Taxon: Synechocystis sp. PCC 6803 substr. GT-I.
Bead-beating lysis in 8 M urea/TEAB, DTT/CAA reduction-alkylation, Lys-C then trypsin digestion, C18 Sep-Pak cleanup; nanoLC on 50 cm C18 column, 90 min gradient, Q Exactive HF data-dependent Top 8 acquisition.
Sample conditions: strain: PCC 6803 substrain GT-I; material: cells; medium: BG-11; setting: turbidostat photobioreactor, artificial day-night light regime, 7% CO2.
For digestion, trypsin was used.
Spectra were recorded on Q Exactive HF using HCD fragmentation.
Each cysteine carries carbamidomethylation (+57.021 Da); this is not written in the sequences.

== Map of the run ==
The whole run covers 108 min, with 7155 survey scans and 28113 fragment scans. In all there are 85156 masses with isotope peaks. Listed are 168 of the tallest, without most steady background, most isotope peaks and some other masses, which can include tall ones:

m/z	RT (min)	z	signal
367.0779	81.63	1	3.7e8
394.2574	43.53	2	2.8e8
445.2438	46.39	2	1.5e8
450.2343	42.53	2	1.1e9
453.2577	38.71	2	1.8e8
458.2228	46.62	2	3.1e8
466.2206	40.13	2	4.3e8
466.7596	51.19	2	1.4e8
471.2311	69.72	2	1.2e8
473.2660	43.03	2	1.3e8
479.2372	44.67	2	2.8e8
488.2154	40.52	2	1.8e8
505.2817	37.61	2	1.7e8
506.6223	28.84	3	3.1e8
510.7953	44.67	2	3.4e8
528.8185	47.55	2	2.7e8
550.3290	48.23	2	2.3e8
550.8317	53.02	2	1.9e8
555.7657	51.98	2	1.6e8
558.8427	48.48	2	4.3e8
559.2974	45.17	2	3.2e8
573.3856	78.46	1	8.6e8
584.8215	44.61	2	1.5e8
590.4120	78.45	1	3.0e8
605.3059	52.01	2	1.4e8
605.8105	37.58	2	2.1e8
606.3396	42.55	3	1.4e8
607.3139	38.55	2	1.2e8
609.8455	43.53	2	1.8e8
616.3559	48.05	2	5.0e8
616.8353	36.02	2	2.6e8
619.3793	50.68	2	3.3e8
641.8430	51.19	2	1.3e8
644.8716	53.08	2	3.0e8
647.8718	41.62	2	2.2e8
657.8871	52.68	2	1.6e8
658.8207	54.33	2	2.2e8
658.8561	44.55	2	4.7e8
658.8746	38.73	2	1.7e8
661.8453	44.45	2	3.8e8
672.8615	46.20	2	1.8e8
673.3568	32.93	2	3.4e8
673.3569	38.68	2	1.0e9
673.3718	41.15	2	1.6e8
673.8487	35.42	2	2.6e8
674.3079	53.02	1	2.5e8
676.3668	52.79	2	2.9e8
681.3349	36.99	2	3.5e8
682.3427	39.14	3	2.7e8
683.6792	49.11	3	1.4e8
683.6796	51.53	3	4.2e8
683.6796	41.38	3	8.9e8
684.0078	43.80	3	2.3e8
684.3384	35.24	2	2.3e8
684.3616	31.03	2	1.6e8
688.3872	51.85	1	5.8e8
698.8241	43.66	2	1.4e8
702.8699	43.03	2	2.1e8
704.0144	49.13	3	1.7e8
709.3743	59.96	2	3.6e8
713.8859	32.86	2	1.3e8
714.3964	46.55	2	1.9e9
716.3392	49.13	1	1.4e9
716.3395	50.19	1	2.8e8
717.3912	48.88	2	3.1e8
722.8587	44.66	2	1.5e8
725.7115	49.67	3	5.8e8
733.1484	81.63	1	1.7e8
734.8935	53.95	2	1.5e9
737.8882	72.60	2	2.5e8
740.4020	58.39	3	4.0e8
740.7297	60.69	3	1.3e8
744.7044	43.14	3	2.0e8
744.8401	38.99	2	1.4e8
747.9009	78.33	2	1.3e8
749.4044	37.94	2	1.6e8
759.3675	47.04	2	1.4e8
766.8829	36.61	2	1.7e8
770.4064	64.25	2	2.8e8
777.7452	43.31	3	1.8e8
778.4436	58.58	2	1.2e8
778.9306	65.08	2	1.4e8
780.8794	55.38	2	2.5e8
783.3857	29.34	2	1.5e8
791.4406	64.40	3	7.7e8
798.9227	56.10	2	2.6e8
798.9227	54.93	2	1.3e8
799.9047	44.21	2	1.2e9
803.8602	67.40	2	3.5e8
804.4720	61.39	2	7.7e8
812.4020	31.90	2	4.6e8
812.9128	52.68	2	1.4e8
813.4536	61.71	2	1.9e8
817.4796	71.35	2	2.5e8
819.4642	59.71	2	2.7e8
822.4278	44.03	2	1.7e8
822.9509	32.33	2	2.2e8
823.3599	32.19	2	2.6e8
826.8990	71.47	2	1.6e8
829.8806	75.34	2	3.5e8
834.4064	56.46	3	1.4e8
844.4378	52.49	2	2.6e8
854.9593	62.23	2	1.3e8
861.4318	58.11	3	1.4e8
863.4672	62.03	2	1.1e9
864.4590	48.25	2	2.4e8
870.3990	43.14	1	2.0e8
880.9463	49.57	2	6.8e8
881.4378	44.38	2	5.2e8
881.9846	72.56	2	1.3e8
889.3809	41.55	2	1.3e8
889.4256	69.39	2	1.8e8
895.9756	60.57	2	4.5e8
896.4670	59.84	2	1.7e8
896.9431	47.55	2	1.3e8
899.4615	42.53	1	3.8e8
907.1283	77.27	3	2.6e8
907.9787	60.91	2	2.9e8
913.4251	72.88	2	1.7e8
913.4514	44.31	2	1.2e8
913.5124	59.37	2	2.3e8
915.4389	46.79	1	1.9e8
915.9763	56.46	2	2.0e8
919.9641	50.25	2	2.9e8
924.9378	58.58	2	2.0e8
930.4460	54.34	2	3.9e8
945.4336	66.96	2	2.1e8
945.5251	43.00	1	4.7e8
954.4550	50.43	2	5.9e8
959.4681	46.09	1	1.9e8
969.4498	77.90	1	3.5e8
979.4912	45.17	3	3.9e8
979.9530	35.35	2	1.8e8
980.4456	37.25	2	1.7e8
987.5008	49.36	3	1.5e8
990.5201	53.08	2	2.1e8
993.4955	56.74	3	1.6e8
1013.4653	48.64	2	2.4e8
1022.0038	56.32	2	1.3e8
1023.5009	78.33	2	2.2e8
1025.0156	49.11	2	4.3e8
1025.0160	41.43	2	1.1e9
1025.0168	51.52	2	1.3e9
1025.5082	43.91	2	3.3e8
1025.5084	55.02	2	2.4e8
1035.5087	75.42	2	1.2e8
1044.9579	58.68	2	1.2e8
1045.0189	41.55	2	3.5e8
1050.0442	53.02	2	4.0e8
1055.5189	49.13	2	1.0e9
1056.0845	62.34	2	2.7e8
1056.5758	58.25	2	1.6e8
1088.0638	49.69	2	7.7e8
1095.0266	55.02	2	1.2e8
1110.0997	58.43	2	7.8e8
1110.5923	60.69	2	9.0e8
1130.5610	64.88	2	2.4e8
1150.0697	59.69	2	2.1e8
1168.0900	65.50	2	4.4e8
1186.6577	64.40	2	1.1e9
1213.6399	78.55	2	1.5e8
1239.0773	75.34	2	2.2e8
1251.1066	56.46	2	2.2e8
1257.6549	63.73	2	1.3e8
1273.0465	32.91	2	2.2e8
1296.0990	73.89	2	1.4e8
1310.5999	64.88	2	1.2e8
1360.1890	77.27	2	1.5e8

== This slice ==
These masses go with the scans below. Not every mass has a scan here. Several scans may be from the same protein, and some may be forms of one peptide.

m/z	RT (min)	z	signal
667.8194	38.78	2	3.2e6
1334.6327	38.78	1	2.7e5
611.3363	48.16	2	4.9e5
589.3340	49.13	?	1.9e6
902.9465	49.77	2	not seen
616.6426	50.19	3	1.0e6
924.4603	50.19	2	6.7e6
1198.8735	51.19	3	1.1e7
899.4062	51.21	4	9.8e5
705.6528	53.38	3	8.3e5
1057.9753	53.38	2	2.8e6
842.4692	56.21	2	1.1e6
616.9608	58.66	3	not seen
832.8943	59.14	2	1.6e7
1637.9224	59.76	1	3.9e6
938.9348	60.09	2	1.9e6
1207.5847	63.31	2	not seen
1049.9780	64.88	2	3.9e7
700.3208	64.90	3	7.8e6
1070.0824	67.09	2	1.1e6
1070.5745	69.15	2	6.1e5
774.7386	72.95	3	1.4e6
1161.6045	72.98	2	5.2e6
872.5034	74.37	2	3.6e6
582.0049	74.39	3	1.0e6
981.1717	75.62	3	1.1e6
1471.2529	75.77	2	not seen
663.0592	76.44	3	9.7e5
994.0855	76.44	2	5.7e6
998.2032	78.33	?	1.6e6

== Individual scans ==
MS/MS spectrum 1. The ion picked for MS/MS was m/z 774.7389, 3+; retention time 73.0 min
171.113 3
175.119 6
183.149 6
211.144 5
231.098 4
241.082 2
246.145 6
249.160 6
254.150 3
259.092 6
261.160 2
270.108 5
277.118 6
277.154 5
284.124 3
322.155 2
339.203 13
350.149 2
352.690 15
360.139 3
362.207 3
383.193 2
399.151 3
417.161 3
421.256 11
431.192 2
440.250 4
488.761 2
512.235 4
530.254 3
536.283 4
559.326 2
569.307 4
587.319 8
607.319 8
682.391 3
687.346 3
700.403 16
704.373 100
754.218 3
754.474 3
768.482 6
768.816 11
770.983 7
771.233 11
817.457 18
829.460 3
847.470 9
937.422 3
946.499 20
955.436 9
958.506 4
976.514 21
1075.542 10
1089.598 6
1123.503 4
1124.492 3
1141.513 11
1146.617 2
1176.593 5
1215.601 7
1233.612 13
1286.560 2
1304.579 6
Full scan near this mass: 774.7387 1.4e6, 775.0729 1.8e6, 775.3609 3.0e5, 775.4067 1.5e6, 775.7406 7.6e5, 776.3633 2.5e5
Fragment annotation:
175.119 → y1
421.256 → y3
536.283 → y4
607.319 → y5
704.373 → y6
352.690 → y6^2+
817.457 → y7
946.499 → y8
1075.542 → y9
1176.593 → y10
1233.612 → y11
211.144 → b2
339.203 → b3
440.250 → b4
587.319 → b5
700.403 → b6
847.470 → b7
976.514 → b8
1089.598 → b9
1146.617 → b10
687.346 → y6-17
1215.601 → y11-18
569.307 → b5-18
682.391 → b6-18
829.460 → b7-18
958.506 → b8-18
183.149 → a2
559.326 → a5
171.113 → internal-IG
231.098 → internal-TE
241.082 → internal-EE-18
259.092 → internal-EE
261.160 → internal-FL
277.118 → internal-FE
284.124 → internal-PAD
360.139 → internal-TEE
362.207 → internal-TFL
417.161 → internal-GTEE
431.192 → internal-PADF
Peptide candidates:
1) PLQTFLFEIGTEELPADFVR (99%)
From: Glycine--tRNA ligase beta subunit (glyS, Q55690)

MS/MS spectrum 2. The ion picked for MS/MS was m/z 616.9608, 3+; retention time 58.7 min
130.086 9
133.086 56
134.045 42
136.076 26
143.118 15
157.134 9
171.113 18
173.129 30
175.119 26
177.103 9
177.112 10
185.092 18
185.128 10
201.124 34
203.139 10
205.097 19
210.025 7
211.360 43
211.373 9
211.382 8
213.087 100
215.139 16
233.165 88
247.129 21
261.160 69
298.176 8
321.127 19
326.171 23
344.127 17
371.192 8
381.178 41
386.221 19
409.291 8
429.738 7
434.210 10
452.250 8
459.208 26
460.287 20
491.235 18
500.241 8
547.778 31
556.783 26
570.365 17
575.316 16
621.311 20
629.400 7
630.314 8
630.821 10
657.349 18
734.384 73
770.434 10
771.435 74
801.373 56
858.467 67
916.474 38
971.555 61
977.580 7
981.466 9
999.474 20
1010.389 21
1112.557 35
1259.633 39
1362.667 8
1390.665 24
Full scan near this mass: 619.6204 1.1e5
Fragment annotation:
134.045 → y1
247.129 → y2
459.208 → y4
171.113 → b2
801.373 → b7
999.474 → b9
500.241 → b9^2+
1112.557 → b10
556.783 → b10^2+
1259.633 → b11
630.314 → b11^2+
1390.665 → b12
981.466 → b9-18
491.235 → b9-18^2+
547.778 → b10-18^2+
621.311 → b11-18^2+
143.118 → a2
1362.667 → a12
326.171 → internal-PDL
344.127 → internal-MPD
630.821 → b11^2+ 13C
Peptide candidates:
1) GIDRETEPTLFMPDLD (99%)
From: Photosystem II CP43 reaction center protein (psbC, P09193)

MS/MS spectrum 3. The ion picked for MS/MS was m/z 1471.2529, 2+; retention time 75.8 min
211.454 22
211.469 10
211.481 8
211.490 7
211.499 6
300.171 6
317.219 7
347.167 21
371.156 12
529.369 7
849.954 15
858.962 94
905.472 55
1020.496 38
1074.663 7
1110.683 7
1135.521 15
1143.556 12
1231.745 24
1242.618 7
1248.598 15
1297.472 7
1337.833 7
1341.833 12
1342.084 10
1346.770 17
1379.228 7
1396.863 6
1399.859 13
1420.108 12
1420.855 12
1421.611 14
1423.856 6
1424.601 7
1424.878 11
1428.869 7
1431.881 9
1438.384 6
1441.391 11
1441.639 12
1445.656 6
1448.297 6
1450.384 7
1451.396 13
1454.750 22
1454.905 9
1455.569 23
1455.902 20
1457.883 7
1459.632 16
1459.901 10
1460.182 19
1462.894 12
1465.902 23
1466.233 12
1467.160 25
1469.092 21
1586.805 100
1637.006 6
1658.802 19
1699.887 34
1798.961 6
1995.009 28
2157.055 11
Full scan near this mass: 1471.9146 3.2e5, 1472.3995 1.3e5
Fragment annotation:
347.167 → y3
905.472 → y9
1020.496 → y10
1135.521 → y11
1248.598 → y12
1586.805 → y15
1699.887 → y16
1798.961 → y17
2157.055 → y20
300.171 → b2
1143.556 → b9
1242.618 → b10
Peptide candidates:
1) WLVCLLDDQVLPLQIDN[+0.9840]GSTTLVGDR (90%)
From: Glycine--tRNA ligase beta subunit (glyS, Q55690)

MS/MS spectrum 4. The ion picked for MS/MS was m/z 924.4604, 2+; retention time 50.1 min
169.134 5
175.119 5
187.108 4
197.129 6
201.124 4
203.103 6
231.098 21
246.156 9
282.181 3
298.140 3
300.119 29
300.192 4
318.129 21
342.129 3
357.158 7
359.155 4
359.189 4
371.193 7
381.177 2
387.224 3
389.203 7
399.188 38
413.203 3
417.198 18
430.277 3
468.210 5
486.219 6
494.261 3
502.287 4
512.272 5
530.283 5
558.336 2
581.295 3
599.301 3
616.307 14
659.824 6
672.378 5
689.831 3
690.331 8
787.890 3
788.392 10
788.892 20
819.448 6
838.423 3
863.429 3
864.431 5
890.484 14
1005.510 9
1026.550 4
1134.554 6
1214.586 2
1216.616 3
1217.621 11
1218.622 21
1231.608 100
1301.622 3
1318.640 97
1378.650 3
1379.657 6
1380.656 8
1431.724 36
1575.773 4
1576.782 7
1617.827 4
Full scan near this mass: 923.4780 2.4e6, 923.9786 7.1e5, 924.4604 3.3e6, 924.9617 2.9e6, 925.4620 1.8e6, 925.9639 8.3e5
Fragment annotation:
175.119 → y1
246.156 → y2
430.277 → y4
558.336 → y5
672.378 → y6
819.448 → y7
890.484 → y8
1005.510 → y9
1134.554 → y10
1231.608 → y11
616.307 → y11^2+
1318.640 → y12
659.824 → y12^2+
1431.724 → y13
1617.827 → y15
231.098 → b2
318.129 → b3
417.198 → b4
530.283 → b5
1214.586 → y11-17
1301.622 → y12-17
300.119 → b3-18
399.188 → b4-18
512.272 → b5-18
599.301 → b6-18
203.103 → a2
389.203 → a4
502.287 → a5
187.108 → internal-SV
201.124 → internal-IS
282.181 → internal-SVI-18
300.192 → internal-SVI
342.129 → internal-PED
387.224 → internal-SVIS
Peptide candidates:
1) TESVISPEDAFNQAIAR (99%)
From: Sll1979 protein (sll1979, P73921)

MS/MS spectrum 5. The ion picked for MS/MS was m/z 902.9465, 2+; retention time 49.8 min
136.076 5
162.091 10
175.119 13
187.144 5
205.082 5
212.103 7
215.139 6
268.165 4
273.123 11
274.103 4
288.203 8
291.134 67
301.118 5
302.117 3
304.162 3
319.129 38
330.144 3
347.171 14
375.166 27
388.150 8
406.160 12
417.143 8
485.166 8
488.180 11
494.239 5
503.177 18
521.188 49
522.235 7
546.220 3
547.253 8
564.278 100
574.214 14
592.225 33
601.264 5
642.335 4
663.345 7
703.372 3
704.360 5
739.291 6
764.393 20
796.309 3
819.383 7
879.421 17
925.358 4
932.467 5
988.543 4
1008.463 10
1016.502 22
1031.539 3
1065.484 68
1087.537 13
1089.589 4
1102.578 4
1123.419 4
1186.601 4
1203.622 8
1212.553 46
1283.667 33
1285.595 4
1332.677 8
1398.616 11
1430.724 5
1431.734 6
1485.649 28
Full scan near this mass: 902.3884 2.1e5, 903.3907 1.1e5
Fragment annotation: no ion series assigned
Peptide candidates: not identified

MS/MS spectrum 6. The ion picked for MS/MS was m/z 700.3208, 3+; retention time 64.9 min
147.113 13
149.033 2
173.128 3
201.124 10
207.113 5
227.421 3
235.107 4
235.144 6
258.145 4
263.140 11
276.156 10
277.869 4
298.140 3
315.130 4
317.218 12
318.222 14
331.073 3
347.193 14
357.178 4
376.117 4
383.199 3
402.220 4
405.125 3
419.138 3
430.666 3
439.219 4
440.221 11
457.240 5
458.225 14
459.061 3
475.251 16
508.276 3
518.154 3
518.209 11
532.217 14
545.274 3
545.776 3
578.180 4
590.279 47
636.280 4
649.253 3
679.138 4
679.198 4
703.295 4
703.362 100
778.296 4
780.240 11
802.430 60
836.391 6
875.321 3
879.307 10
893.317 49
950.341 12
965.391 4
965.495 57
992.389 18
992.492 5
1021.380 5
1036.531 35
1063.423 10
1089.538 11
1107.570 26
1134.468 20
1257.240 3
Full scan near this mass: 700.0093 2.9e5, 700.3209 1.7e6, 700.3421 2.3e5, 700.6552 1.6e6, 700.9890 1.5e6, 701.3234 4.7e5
Fragment annotation:
147.113 → y1
276.156 → y2
347.193 → y3
475.251 → y4
590.279 → y5
703.362 → y6
802.430 → y7
965.495 → y8
1036.531 → y9
1107.570 → y10
201.124 → b2
518.209 → b5
649.253 → b6
778.296 → b7
893.317 → b8
992.389 → b9
1063.423 → b10
1134.468 → b11
258.145 → y2-18
457.240 → y4-18
458.225 → y4-17
545.776 → y10-17^2+
298.140 → b3-18
173.128 → a2
207.113 → internal-AY-28
235.107 → internal-AY
235.144 → internal-YV-28
263.140 → internal-YV
315.130 → internal-DQA
357.178 → internal-LDQ
376.117 → internal-DME
405.125 → internal-SDSD
Peptide candidates:
1) ISDSDMEDVAAYVLDQAEK (99%)
From: Cytochrome c6 (petJ, P46445)

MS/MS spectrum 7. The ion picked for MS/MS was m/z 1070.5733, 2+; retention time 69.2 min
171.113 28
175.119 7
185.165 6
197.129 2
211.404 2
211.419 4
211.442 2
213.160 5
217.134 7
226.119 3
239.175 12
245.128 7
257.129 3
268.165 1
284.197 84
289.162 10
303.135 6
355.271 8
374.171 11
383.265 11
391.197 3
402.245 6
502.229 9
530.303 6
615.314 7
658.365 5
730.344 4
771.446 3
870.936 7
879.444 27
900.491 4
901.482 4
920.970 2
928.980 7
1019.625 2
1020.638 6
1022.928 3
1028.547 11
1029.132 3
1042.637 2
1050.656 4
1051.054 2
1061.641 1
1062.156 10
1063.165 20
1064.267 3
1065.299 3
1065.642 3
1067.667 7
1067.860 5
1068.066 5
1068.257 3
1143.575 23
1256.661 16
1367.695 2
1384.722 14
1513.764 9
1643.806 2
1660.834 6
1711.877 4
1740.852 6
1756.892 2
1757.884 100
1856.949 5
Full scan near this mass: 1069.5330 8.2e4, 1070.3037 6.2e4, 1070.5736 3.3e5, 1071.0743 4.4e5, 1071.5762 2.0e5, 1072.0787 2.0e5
Fragment annotation: no ion series assigned
Peptide candidates: no reliable match

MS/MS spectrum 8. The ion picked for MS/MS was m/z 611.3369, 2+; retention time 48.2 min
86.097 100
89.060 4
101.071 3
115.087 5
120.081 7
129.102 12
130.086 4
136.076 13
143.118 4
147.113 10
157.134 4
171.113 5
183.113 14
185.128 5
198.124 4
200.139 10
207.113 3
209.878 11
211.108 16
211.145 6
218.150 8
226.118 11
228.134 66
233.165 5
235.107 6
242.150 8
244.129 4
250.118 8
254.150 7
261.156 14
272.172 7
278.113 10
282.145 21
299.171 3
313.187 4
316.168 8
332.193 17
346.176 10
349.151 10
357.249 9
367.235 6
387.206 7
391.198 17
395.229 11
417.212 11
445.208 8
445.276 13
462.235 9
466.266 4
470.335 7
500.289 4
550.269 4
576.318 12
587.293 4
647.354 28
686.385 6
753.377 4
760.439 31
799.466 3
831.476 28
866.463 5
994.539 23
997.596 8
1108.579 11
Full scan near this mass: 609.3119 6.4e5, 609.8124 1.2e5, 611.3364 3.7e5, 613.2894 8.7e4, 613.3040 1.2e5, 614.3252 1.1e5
Fragment annotation:
147.113 → y1
261.156 → y2
332.193 → y3
445.276 → y4
576.318 → y5
647.354 → y6
760.439 → y7
831.476 → y8
994.539 → y9
1108.579 → y10
228.134 → b2
391.198 → b3
462.235 → b4
129.102 → y1-18
130.086 → y1-17
244.129 → y2-17
211.108 → b2-17
445.208 → b4-17
200.139 → a2
157.134 → internal-AL-28
185.128 → internal-AL
207.113 → internal-YA-28
235.107 → internal-YA
250.118 → internal-NY-28
278.113 → internal-NY
299.171 → internal-LAN
316.168 → internal-LAM
349.151 → internal-NYA
387.206 → internal-ALAM
86.097 → L/I immonium
136.076 → Y immonium
Peptide candidates:
1) INYALAMLANK (99%)
From: Sll1979 protein (sll1979, P73921)

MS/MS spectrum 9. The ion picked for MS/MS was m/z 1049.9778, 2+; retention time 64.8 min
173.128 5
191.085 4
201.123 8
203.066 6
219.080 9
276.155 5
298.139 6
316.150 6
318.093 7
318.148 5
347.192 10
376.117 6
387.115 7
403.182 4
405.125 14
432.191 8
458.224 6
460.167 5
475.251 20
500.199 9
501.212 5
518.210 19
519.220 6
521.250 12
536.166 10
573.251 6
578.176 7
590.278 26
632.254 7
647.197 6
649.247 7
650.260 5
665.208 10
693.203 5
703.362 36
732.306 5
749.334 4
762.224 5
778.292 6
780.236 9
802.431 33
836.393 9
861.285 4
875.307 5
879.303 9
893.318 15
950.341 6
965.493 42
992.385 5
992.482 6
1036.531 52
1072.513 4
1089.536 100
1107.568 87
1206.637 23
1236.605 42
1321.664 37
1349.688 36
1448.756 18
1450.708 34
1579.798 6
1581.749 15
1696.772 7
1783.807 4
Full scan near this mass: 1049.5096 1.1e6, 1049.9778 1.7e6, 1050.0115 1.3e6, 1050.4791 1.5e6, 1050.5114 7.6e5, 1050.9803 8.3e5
The same neutral mass as scan 6, at another charge and at about the same time. Recurring here: scan 6's y3, y4, y5, y6, y7, y8, y9 and y10.
Fragment annotation:
276.155 → y2
347.192 → y3
475.251 → y4
590.278 → y5
703.362 → y6
802.431 → y7
965.493 → y8
1036.531 → y9
1107.568 → y10
1206.637 → y11
1321.664 → y12
1450.708 → y13
1581.749 → y14
1696.772 → y15
1783.807 → y16
201.123 → b2
316.150 → b3
403.182 → b4
518.210 → b5
649.247 → b6
778.292 → b7
893.318 → b8
992.385 → b9
458.224 → y4-17
573.251 → y5-17
298.139 → b3-18
500.199 → b5-18
875.307 → b8-18
173.128 → a2
203.066 → internal-SD
318.093 → internal-DSD
376.117 → internal-DME
405.125 → internal-SDSD
Peptide candidates:
1) ISDSDMEDVAAYVLDQAEK (99%)
From: Cytochrome c6 (petJ, P46445)
Probable co-eluting peptide: SMVNSMVLFPGVSLDMTNR (2+), giving b2 219.080, b3 318.148, b4 432.191, b5 519.220, y4 521.250, b6 650.260, b7 749.334, y7 836.393, y9 992.482, y10 1089.536, y11 1236.605, y12 1349.688, y13 1448.756, y14 1579.798

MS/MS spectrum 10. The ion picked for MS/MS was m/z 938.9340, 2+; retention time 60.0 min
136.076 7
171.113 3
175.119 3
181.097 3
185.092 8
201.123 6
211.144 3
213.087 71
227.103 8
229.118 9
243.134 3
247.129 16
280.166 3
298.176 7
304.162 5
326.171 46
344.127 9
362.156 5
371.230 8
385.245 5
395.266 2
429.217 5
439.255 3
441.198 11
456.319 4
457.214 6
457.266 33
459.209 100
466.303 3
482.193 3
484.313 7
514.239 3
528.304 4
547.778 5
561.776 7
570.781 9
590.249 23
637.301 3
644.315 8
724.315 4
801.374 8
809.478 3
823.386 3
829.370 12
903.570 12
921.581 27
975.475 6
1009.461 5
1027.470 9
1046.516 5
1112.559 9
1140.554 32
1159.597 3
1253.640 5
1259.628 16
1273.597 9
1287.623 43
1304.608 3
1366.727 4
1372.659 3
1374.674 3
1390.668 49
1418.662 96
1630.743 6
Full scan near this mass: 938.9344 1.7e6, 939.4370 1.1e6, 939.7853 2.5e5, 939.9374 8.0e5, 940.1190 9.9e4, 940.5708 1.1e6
Fragment annotation:
247.129 → y2
362.156 → y3
459.209 → y4
590.249 → y5
171.113 → b2
829.370 → b7
1027.470 → b9
514.239 → b9^2+
1140.554 → b10
570.781 → b10^2+
1287.623 → b11
644.315 → b11^2+
1418.662 → b12
1630.743 → b14
229.118 → y2-18
441.198 → y4-18
1009.461 → b9-18
561.776 → b10-18^2+
801.374 → a7
1112.559 → a10
1259.628 → a11
1390.668 → a12
185.092 → internal-PD-28
213.087 → internal-PD
227.103 → internal-EP
326.171 → internal-PDL
344.127 → internal-MPD
457.214 → internal-MPDL
Peptide candidates:
1) GIDRET[+27.9949]EPTLFMPDLD (25%)
2) GIDRETEPT[+27.9949]LFMPDLD (5%)
Too few site-determining ions to place the modification firmly.
From: Photosystem II CP43 reaction center protein (psbC, P09193), if the peptide is right

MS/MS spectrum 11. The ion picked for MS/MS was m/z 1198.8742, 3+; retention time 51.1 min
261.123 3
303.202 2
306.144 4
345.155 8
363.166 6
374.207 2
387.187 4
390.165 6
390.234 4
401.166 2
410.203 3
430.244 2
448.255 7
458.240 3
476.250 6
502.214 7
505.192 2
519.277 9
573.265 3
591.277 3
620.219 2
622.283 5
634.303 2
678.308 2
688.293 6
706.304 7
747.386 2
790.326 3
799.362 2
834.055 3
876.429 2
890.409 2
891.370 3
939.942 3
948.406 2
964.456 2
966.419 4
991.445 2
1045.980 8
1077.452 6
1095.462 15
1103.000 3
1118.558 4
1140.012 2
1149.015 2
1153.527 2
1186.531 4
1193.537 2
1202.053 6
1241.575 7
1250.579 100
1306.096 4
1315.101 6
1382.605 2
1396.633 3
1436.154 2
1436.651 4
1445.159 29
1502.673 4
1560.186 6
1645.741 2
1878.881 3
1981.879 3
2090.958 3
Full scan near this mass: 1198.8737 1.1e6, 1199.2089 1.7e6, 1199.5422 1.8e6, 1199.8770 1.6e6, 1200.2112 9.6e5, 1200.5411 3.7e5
Fragment annotation:
303.202 → y3
390.234 → y4
519.277 → y5
634.303 → y6
747.386 → y7
876.429 → y8
1118.558 → y10
890.409 → y15^2+
1878.881 → y16
939.942 → y16^2+
2090.958 → y18
1045.980 → y18^2+
1103.000 → y19^2+
1153.527 → y20^2+
1202.053 → y21^2+
1250.579 → y22^2+
1315.101 → y23^2+
1396.633 → y24^2+
1445.159 → y25^2+
1502.673 → y26^2+
1560.186 → y27^2+
306.144 → b3
363.166 → b4
476.250 → b5
591.277 → b6
706.304 → b7
966.419 → b9
1095.462 → b10
1193.537 → y21-17^2+
1241.575 → y22-18^2+
1306.096 → y23-18^2+
1436.154 → y25-18^2+
1436.651 → y25-17^2+
345.155 → b4-18
458.240 → b5-18
573.265 → b6-18
688.293 → b7-18
948.406 → b9-18
1077.452 → b10-18
448.255 → a5
678.308 → a7
261.123 → internal-PY
387.187 → internal-TGID
390.165 → internal-PYE
401.166 → internal-GIDD
410.203 → internal-PPTN
505.192 → internal-DPYE
622.283 → internal-PPTNPD
Peptide candidates:
1) GFTGIDDPYEPPTNPDVECRTDLEELDESVGK (99%)
From: Probable adenylyl-sulfate kinase (cysC, P72940)

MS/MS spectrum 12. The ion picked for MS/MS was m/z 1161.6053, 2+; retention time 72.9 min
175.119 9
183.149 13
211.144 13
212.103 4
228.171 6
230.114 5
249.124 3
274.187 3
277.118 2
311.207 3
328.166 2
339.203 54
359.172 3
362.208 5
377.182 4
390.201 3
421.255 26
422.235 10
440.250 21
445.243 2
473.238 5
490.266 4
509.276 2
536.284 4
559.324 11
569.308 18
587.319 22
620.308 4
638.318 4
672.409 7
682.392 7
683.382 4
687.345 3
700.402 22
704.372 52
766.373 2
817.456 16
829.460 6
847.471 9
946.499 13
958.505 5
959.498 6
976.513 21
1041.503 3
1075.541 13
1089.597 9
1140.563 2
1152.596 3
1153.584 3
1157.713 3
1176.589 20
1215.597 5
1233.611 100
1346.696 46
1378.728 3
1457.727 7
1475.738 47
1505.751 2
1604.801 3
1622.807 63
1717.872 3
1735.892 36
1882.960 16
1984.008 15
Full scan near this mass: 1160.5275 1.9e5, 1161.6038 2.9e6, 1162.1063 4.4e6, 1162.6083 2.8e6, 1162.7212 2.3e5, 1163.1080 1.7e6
Same neutral mass as scan 1, at another charge and at about the same time. Shared peaks include that scan's y3, y4, y6, y7, y8, y9, y10 and y11.
Fragment annotation:
175.119 → y1
274.187 → y2
421.255 → y3
536.284 → y4
704.372 → y6
817.456 → y7
946.499 → y8
1075.541 → y9
1176.589 → y10
1233.611 → y11
1346.696 → y12
1475.738 → y13
1622.807 → y14
1735.892 → y15
1882.960 → y16
1984.008 → y17
211.144 → b2
339.203 → b3
440.250 → b4
587.319 → b5
700.402 → b6
847.471 → b7
976.513 → b8
1089.597 → b9
1505.751 → b13
687.345 → y6-17
1215.597 → y11-18
1457.727 → y13-18
1604.801 → y14-18
1717.872 → y15-18
422.235 → b4-18
569.308 → b5-18
682.392 → b6-18
683.382 → b6-17
829.460 → b7-18
958.505 → b8-18
183.149 → a2
311.207 → a3
559.324 → a5
672.409 → a6
1152.596 → p-18^2+
212.103 → internal-QT-18
230.114 → internal-QT
249.124 → internal-TF
277.118 → internal-FE
359.172 → internal-QTF-18
362.208 → internal-TFL
377.182 → internal-QTF
390.201 → internal-LFE
490.266 → internal-LQTF
509.276 → internal-TFLF
Peptide candidates:
1) PLQTFLFEIGTEELPADFVR (99%)
From: Glycine--tRNA ligase beta subunit (glyS, Q55690)

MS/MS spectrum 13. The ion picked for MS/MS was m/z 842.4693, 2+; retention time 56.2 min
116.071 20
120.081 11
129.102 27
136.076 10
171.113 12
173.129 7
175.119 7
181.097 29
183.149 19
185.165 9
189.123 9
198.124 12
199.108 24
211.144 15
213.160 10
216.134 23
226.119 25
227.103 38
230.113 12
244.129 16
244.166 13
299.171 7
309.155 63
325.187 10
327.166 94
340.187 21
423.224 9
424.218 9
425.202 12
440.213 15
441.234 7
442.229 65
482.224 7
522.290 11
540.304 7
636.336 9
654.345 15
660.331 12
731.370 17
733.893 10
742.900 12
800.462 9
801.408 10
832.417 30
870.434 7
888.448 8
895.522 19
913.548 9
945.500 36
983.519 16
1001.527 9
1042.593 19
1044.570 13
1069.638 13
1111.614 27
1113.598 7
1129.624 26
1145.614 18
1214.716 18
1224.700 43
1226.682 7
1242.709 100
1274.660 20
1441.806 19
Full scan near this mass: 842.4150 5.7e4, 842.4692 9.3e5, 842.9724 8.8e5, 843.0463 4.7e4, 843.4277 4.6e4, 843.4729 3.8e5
Fragment annotation:
116.071 → y1
244.129 → y2
442.229 → y4
895.522 → b8
1042.593 → b9
1129.624 → b10
1242.709 → b11
226.119 → y2-18
227.103 → y2-17
327.166 → y3-18
424.218 → y4-18
425.202 → y4-17
1111.614 → b10-18
1224.700 → b11-18
1214.716 → a11
171.113 → internal-PT-28
181.097 → internal-PT-18
183.149 → internal-LP-28
199.108 → internal-PT
211.144 → internal-LP
230.113 → internal-TQ
325.187 → internal-PVQ
440.213 → internal-PVQD
654.345 → internal-PVQDTI
120.081 → F immonium
Peptide candidates:
1) KLPVQDTIFSLPTQP (90%)
From: Sll1358 protein (sll1358, P73510)
Probable co-eluting peptide: IQGSDLGVIAQEAILR (2+), giving y1 175.119, b3 299.171, y7 800.462, y8 913.548, y10 1069.638, y14 1441.806

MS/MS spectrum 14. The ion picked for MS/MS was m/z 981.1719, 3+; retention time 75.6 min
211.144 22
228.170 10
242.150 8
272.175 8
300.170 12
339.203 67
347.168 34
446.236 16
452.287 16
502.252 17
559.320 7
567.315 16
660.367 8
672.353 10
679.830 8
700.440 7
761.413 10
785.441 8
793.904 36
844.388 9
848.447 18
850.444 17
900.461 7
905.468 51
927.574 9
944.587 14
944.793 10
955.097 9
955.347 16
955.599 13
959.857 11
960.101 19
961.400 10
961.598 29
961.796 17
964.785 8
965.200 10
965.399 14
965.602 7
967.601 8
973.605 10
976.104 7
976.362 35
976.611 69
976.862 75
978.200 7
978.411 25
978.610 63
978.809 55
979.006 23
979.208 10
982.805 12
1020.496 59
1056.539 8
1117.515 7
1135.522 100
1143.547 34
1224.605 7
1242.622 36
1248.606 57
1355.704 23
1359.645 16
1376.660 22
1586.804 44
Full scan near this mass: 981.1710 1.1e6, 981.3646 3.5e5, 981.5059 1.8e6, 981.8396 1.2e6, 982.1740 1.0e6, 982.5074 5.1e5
The same neutral mass as scan 3, in a different charge state and at about the same time. Recurring here: scan 3's b9, b10, y3, y9, y10, y11, y12 and y15.
Fragment annotation:
347.168 → y3
446.236 → y4
559.320 → y5
660.367 → y6
761.413 → y7
848.447 → y8
905.468 → y9
1020.496 → y10
1135.522 → y11
1248.606 → y12
1376.660 → y13
1586.804 → y15
793.904 → y15^2+
850.444 → y16^2+
300.170 → b2
672.353 → b5
785.441 → b6
900.461 → b7
1143.547 → b9
1242.622 → b10
1355.704 → b11
1117.515 → y11-18
1359.645 → y13-17
679.830 → y13-18^2+
1224.605 → b10-18
272.175 → a2
211.144 → internal-LP
242.150 → internal-LQ
339.203 → internal-PLQ
452.287 → internal-LPLQ
567.315 → internal-PLQID
Peptide candidates:
1) WLVCLLDDQVLPLQIDN[+0.9840]GSTTLVGDR (99%)
From: Glycine--tRNA ligase beta subunit (glyS, Q55690)

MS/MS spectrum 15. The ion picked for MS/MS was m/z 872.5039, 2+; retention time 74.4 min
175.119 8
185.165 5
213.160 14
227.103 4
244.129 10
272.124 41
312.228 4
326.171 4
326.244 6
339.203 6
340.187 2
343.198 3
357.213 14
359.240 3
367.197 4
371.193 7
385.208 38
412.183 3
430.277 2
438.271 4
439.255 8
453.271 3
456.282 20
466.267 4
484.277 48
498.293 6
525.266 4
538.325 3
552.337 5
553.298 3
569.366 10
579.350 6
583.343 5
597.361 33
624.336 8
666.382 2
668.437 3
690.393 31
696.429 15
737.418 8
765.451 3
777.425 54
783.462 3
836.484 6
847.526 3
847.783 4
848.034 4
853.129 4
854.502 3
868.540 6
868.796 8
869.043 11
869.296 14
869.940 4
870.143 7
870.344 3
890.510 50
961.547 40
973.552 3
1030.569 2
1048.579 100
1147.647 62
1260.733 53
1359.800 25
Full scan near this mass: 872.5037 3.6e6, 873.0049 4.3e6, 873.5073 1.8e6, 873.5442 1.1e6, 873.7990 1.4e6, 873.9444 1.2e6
Fragment annotation:
175.119 → y1
359.240 → y3
430.277 → y4
690.393 → y6
777.425 → y7
890.510 → y8
961.547 → y9
1048.579 → y10
1147.647 → y11
1260.733 → y12
1359.800 → y13
272.124 → b3
385.208 → b4
484.277 → b5
597.361 → b6
696.429 → b7
783.462 → b8
854.502 → b9
1030.569 → y10-18
367.197 → b4-18
466.267 → b5-18
579.350 → b6-18
765.451 → b8-18
836.484 → b9-18
244.129 → a3
357.213 → a4
456.282 → a5
569.366 → a6
668.437 → a7
185.165 → internal-VI-28
213.160 → internal-VI
312.228 → internal-VIV
326.244 → internal-IVL
Peptide candidates:
1) N[+0.9840]GVIVLVSAISPYAAIR (99%)
From: Probable adenylyl-sulfate kinase (cysC, P72940)

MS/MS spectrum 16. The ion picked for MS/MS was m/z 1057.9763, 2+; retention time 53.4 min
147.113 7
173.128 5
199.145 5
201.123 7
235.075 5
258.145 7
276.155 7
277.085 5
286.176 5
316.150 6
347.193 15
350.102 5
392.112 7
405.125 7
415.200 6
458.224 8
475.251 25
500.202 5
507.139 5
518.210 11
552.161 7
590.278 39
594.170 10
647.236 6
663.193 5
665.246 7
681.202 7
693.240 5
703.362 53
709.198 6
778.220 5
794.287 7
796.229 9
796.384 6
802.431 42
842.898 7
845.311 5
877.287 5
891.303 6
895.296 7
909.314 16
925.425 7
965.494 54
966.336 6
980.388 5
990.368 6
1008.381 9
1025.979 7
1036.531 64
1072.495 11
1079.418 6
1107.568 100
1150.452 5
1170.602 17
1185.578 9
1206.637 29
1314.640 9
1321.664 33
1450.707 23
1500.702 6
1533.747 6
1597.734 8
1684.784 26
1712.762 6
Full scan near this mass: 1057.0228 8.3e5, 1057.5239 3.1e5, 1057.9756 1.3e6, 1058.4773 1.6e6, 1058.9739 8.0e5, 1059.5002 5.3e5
Against scan 9, the neutral mass is about 16.00 Da heavier. Shared peaks include scan 9's y6, y7, y8, y9, y10, y11, y12 and y13. Moved by the same mass: scan 9's b6 to 665.246, b7 to 794.287, b8 to 909.314, b9 to 1008.381, y14 to 1597.734.
Fragment annotation:
147.113 → y1
276.155 → y2
347.193 → y3
475.251 → y4
590.278 → y5
703.362 → y6
802.431 → y7
965.494 → y8
1036.531 → y9
1107.568 → y10
1206.637 → y11
1321.664 → y12
1450.707 → y13
1597.734 → y14
1712.762 → y15
201.123 → b2
316.150 → b3
518.210 → b5
665.246 → b6
794.287 → b7
909.314 → b8
1008.381 → b9
1079.418 → b10
1150.452 → b11
258.145 → y2-18
458.224 → y4-17
1533.747 → y14-64
500.202 → b5-18
647.236 → b6-18
845.311 → b8-64
891.303 → b8-18
990.368 → b9-18
173.128 → a2
980.388 → a9
1025.979 → p-64^2+
277.085 → internal-M[+15.9949]E
350.102 → internal-SDM[+15.9949]
392.112 → internal-DM[+15.9949]E
405.125 → internal-SDSD
507.139 → internal-DM[+15.9949]ED
Peptide candidates:
1) ISDSDM[+15.9949]EDVAAYVLDQAEK (99%)
From: Cytochrome c6 (petJ, P46445)

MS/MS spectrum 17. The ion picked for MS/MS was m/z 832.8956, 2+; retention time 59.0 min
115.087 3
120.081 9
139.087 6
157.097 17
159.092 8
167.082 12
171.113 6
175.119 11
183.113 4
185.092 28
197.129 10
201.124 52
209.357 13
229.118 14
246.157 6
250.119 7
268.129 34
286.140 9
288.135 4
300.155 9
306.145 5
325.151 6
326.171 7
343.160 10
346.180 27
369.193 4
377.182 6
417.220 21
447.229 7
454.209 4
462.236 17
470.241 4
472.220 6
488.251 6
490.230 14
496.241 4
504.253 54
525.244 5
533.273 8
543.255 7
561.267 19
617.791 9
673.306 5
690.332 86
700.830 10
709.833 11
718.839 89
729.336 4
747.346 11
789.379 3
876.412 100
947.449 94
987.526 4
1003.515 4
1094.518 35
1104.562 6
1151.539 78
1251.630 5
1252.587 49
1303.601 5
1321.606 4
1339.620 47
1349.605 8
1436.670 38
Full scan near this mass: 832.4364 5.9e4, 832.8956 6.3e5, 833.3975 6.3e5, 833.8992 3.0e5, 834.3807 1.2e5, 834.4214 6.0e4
Fragment annotation:
175.119 → y1
246.157 → y2
417.220 → y4
504.253 → y5
690.332 → y6
876.412 → y7
947.449 → y8
1094.518 → y9
1151.539 → y10
1252.587 → y11
1339.620 → y12
1436.670 → y13
718.839 → y13^2+
229.118 → b2
326.171 → b3
789.379 → b8
673.306 → y6-17
617.791 → y11-18^2+
1321.606 → y12-18
709.833 → y13-18^2+
496.241 → b5-18
201.124 → a2
157.097 → internal-PS-28
167.082 → internal-PS-18
185.092 → internal-PS
268.129 → internal-PST-18
286.140 → internal-PST
288.135 → internal-TGF-18
306.145 → internal-TGF
343.160 → internal-PSTG
377.182 → internal-TGFA
490.230 → internal-PSTGF
561.267 → internal-PSTGFA
120.081 → F immonium
159.092 → W immonium
Peptide candidates:
1) DLPSTGFAWWSGNAR (99%)
From: Photosystem II CP43 reaction center protein (psbC, P09193)

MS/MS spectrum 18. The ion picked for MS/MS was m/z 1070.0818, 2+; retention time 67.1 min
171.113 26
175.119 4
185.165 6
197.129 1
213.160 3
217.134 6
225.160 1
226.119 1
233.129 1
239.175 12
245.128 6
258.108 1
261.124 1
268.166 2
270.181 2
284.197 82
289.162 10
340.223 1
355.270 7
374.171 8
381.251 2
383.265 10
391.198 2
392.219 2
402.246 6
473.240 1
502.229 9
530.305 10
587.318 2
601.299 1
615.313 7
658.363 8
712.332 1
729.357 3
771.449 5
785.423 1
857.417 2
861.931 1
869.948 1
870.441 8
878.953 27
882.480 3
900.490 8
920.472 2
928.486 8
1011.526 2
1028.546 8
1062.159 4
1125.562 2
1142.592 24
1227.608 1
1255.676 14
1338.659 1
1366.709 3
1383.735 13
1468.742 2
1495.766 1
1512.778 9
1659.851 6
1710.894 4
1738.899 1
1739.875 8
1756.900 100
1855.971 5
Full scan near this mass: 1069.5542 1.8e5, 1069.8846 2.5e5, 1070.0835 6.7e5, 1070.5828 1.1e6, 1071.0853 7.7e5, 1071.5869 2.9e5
Fragment annotation:
175.119 → y1
1756.900 → y15
878.953 → y15^2+
1855.971 → y16
928.486 → y16^2+
171.113 → b2
284.197 → b3
383.265 → b4
771.449 → b7
245.128 → y2-17
712.332 → y6-18
1011.526 → y9-18
1738.899 → y15-18
1739.875 → y15-17
869.948 → y15-18^2+
870.441 → y15-17^2+
355.270 → a4
185.165 → internal-IV-28
197.129 → internal-PV
213.160 → internal-IV
226.119 → internal-QP
270.181 → internal-GIV
391.198 → internal-VYQ
Peptide candidates:
1) LGIVYQPIEPVSLYASFSR (65%)
From: Ferrichrome-iron receptor (fhuA, P72609), if the peptide is right

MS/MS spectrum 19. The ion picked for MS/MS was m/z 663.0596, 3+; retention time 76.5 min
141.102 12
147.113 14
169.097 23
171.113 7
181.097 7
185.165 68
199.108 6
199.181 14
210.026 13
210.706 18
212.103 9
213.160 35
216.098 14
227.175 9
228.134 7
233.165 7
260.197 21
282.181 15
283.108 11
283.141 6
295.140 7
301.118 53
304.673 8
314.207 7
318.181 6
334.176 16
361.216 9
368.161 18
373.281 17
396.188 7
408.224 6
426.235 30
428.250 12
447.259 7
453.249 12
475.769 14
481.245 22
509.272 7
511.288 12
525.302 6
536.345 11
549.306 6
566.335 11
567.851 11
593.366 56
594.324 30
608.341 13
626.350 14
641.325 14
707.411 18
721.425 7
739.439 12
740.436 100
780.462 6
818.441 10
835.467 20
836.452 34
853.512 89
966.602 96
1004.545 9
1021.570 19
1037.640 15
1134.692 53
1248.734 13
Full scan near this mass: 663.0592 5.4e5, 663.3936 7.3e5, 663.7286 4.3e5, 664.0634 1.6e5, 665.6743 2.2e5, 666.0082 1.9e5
Fragment annotation:
147.113 → y1
260.197 → y2
373.281 → y3
536.345 → y4
593.366 → y5
740.436 → y6
853.512 → y7
966.602 → y8
1037.640 → y9
1134.692 → y10
567.851 → y10^2+
1248.734 → y11
780.462 → y14^2+
213.160 → b2
314.207 → b3
428.250 → b4
525.302 → b5
626.350 → b6
739.439 → b7
1021.570 → b10
608.341 → b6-18
721.425 → b7-18
835.467 → b8-18
836.452 → b8-17
1004.545 → b10-17
185.165 → a2
141.102 → internal-PA-28
169.097 → internal-PA
171.113 → internal-PT-28
181.097 → internal-PT-18
199.108 → internal-PT
199.181 → internal-II-28
212.103 → internal-NP
216.098 → internal-TN
227.175 → internal-II
228.134 → internal-LN
282.181 → internal-PAI
283.141 → internal-NPA
318.181 → internal-IFG
334.176 → internal-GYL
368.161 → internal-FGY
426.235 → internal-ITNP
447.259 → internal-GYLL
481.245 → internal-IFGY
594.324 → internal-PTLNPA
Peptide candidates:
1) VITNPTLNPAIIFGYLLK (99%)
From: Photosystem II CP43 reaction center protein (psbC, P09193)

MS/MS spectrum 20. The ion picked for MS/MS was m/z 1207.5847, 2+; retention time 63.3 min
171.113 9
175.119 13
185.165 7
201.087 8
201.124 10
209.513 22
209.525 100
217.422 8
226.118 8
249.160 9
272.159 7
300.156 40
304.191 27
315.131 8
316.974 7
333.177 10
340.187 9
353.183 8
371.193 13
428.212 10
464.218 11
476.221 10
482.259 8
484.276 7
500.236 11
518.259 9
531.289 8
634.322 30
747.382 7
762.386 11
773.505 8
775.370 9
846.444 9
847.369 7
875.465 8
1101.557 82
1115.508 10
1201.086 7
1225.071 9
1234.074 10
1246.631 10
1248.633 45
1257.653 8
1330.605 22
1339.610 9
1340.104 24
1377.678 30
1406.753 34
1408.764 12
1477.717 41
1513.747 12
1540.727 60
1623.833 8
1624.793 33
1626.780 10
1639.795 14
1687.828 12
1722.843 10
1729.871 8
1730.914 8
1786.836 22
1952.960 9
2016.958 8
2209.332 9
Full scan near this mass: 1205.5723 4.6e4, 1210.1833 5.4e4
Fragment annotation:
333.177 → y3
464.218 → y4
634.322 → y6
762.386 → y7
875.465 → y8
1101.557 → y10
1248.633 → y11
1377.678 → y12
1540.727 → y13
1639.795 → y14
1786.836 → y15
300.156 → b3
775.370 → b7
1722.843 → y15-64
482.259 → b5-18
272.159 → a3
340.187 → internal-PEL
353.183 → internal-ELQ-18
371.193 → internal-ELQ
428.212 → internal-ELQG
476.221 → internal-VTQM[+15.9949]
Peptide candidates:
1) ADLVTQM[+15.9949]VYEFPELQGIMGEK (99%)
From: Glycine--tRNA ligase beta subunit (glyS, Q55690)

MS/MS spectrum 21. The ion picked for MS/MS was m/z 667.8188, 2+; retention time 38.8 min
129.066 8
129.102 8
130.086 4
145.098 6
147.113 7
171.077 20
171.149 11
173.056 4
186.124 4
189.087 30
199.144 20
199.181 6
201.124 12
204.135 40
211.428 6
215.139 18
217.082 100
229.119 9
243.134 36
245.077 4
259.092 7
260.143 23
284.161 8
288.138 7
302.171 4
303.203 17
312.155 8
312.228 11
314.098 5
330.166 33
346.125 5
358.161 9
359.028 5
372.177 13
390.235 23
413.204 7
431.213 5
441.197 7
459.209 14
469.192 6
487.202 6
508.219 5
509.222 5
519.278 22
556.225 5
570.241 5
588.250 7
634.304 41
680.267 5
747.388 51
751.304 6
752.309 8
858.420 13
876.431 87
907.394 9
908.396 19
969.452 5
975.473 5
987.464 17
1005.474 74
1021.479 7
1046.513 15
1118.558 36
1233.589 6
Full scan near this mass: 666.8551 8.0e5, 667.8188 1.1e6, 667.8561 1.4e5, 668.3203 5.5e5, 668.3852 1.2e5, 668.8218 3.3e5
Relative to scan 11, this peptide measures about 2259.98 Da lighter. Shared peaks include scan 11's y3, y4, y5, y6, y7, y8 and y10.
Fragment annotation:
147.113 → y1
204.135 → y2
303.203 → y3
390.235 → y4
519.278 → y5
634.304 → y6
747.388 → y7
876.431 → y8
1005.474 → y9
1118.558 → y10
1233.589 → y11
217.082 → b2
330.166 → b3
459.209 → b4
588.250 → b5
129.102 → y1-18
130.086 → y1-17
186.124 → y2-18
858.420 → y8-18
987.464 → y9-18
312.155 → b3-18
441.197 → b4-18
570.241 → b5-18
189.087 → a2
302.171 → a3
431.213 → a4
201.124 → internal-DL-28
215.139 → internal-LE-28
229.119 → internal-DL
243.134 → internal-LE
245.077 → internal-DE
259.092 → internal-EE
358.161 → internal-DLE
372.177 → internal-LEE
487.202 → internal-DLEE
Peptide candidates:
1) TDLEELDESVGK (99%)
From: Probable adenylyl-sulfate kinase (cysC, P72940)
Probable co-eluting peptide: VVLIGVAGDSGCGK (2+), giving b2 199.144, b3 312.228, y5 508.219, y7 680.267, y8 751.304, y10 907.394

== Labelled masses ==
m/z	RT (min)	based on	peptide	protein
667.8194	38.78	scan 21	TDLEELDESVGK	cysC
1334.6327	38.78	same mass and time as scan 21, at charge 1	TDLEELDESVGK	cysC
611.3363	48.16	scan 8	INYALAMLANK	Sll1979 protein (P73921)
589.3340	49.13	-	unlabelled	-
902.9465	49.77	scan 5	unlabelled	-
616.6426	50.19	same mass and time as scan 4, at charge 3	TESVISPEDAFNQAIAR	Sll1979 protein (P73921)
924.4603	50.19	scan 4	TESVISPEDAFNQAIAR	Sll1979 protein (P73921)
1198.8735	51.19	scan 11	GFTGIDDPYEPPTNPDVECRTDLEELDESVGK	cysC
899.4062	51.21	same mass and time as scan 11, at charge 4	GFTGIDDPYEPPTNPDVECRTDLEELDESVGK	cysC
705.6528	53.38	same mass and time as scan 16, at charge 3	ISDSDM[+15.9949]EDVAAYVLDQAEK	petJ
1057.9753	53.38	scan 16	ISDSDM[+15.9949]EDVAAYVLDQAEK	petJ
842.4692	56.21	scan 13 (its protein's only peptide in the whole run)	KLPVQDTIFSLPTQP	Sll1358 protein (P73510) (rests on one peptide)
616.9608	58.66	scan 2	GIDRETEPTLFMPDLD	psbC
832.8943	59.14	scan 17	DLPSTGFAWWSGNAR	psbC
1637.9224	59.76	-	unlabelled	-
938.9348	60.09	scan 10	GIDRET[+27.9949]EPTLFMPDLD (only a guess)	psbC, if the peptide is right
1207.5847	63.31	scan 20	ADLVTQM[+15.9949]VYEFPELQGIMGEK	glyS
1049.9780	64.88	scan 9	ISDSDMEDVAAYVLDQAEK	petJ
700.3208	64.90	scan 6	ISDSDMEDVAAYVLDQAEK	petJ
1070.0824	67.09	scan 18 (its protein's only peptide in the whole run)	LGIVYQPIEPVSLYASFSR (uncertain)	fhuA, if the peptide is right (rests on one peptide)
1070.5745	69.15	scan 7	unlabelled	-
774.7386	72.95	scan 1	PLQTFLFEIGTEELPADFVR	glyS
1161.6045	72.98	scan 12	PLQTFLFEIGTEELPADFVR	glyS
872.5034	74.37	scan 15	N[+0.9840]GVIVLVSAISPYAAIR	cysC
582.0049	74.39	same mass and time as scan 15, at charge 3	N[+0.9840]GVIVLVSAISPYAAIR	cysC
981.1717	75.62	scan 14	WLVCLLDDQVLPLQIDN[+0.9840]GSTTLVGDR	glyS
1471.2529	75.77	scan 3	WLVCLLDDQVLPLQIDN[+0.9840]GSTTLVGDR	glyS
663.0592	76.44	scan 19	VITNPTLNPAIIFGYLLK	psbC
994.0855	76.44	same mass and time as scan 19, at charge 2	VITNPTLNPAIIFGYLLK	psbC
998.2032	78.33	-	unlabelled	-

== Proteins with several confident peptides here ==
- Scans 1, 3, 12, 14 and 20: 3 peptides of Glycine--tRNA ligase beta subunit (glyS, Q55690). These scans cover residues 2-21, 162-187 and 400-420 of its 722 residues.
- Scans 2, 17 and 19: 3 peptides of Photosystem II CP43 reaction center protein (psbC, P09193). These scans cover residues 14-28, 185-202 and 445-460 of its 460 residues. Scan 10 may belong here too.
- Scans 4 and 8: 2 peptides of Sll1979 protein (sll1979, P73921). These scans cover residues 2-18 and 81-91 of its 142 residues.
- Scans 11, 15 and 21: 3 peptides of Probable adenylyl-sulfate kinase (cysC, P72940). These scans cover residues 76-92 and 133-164 of its 177 residues.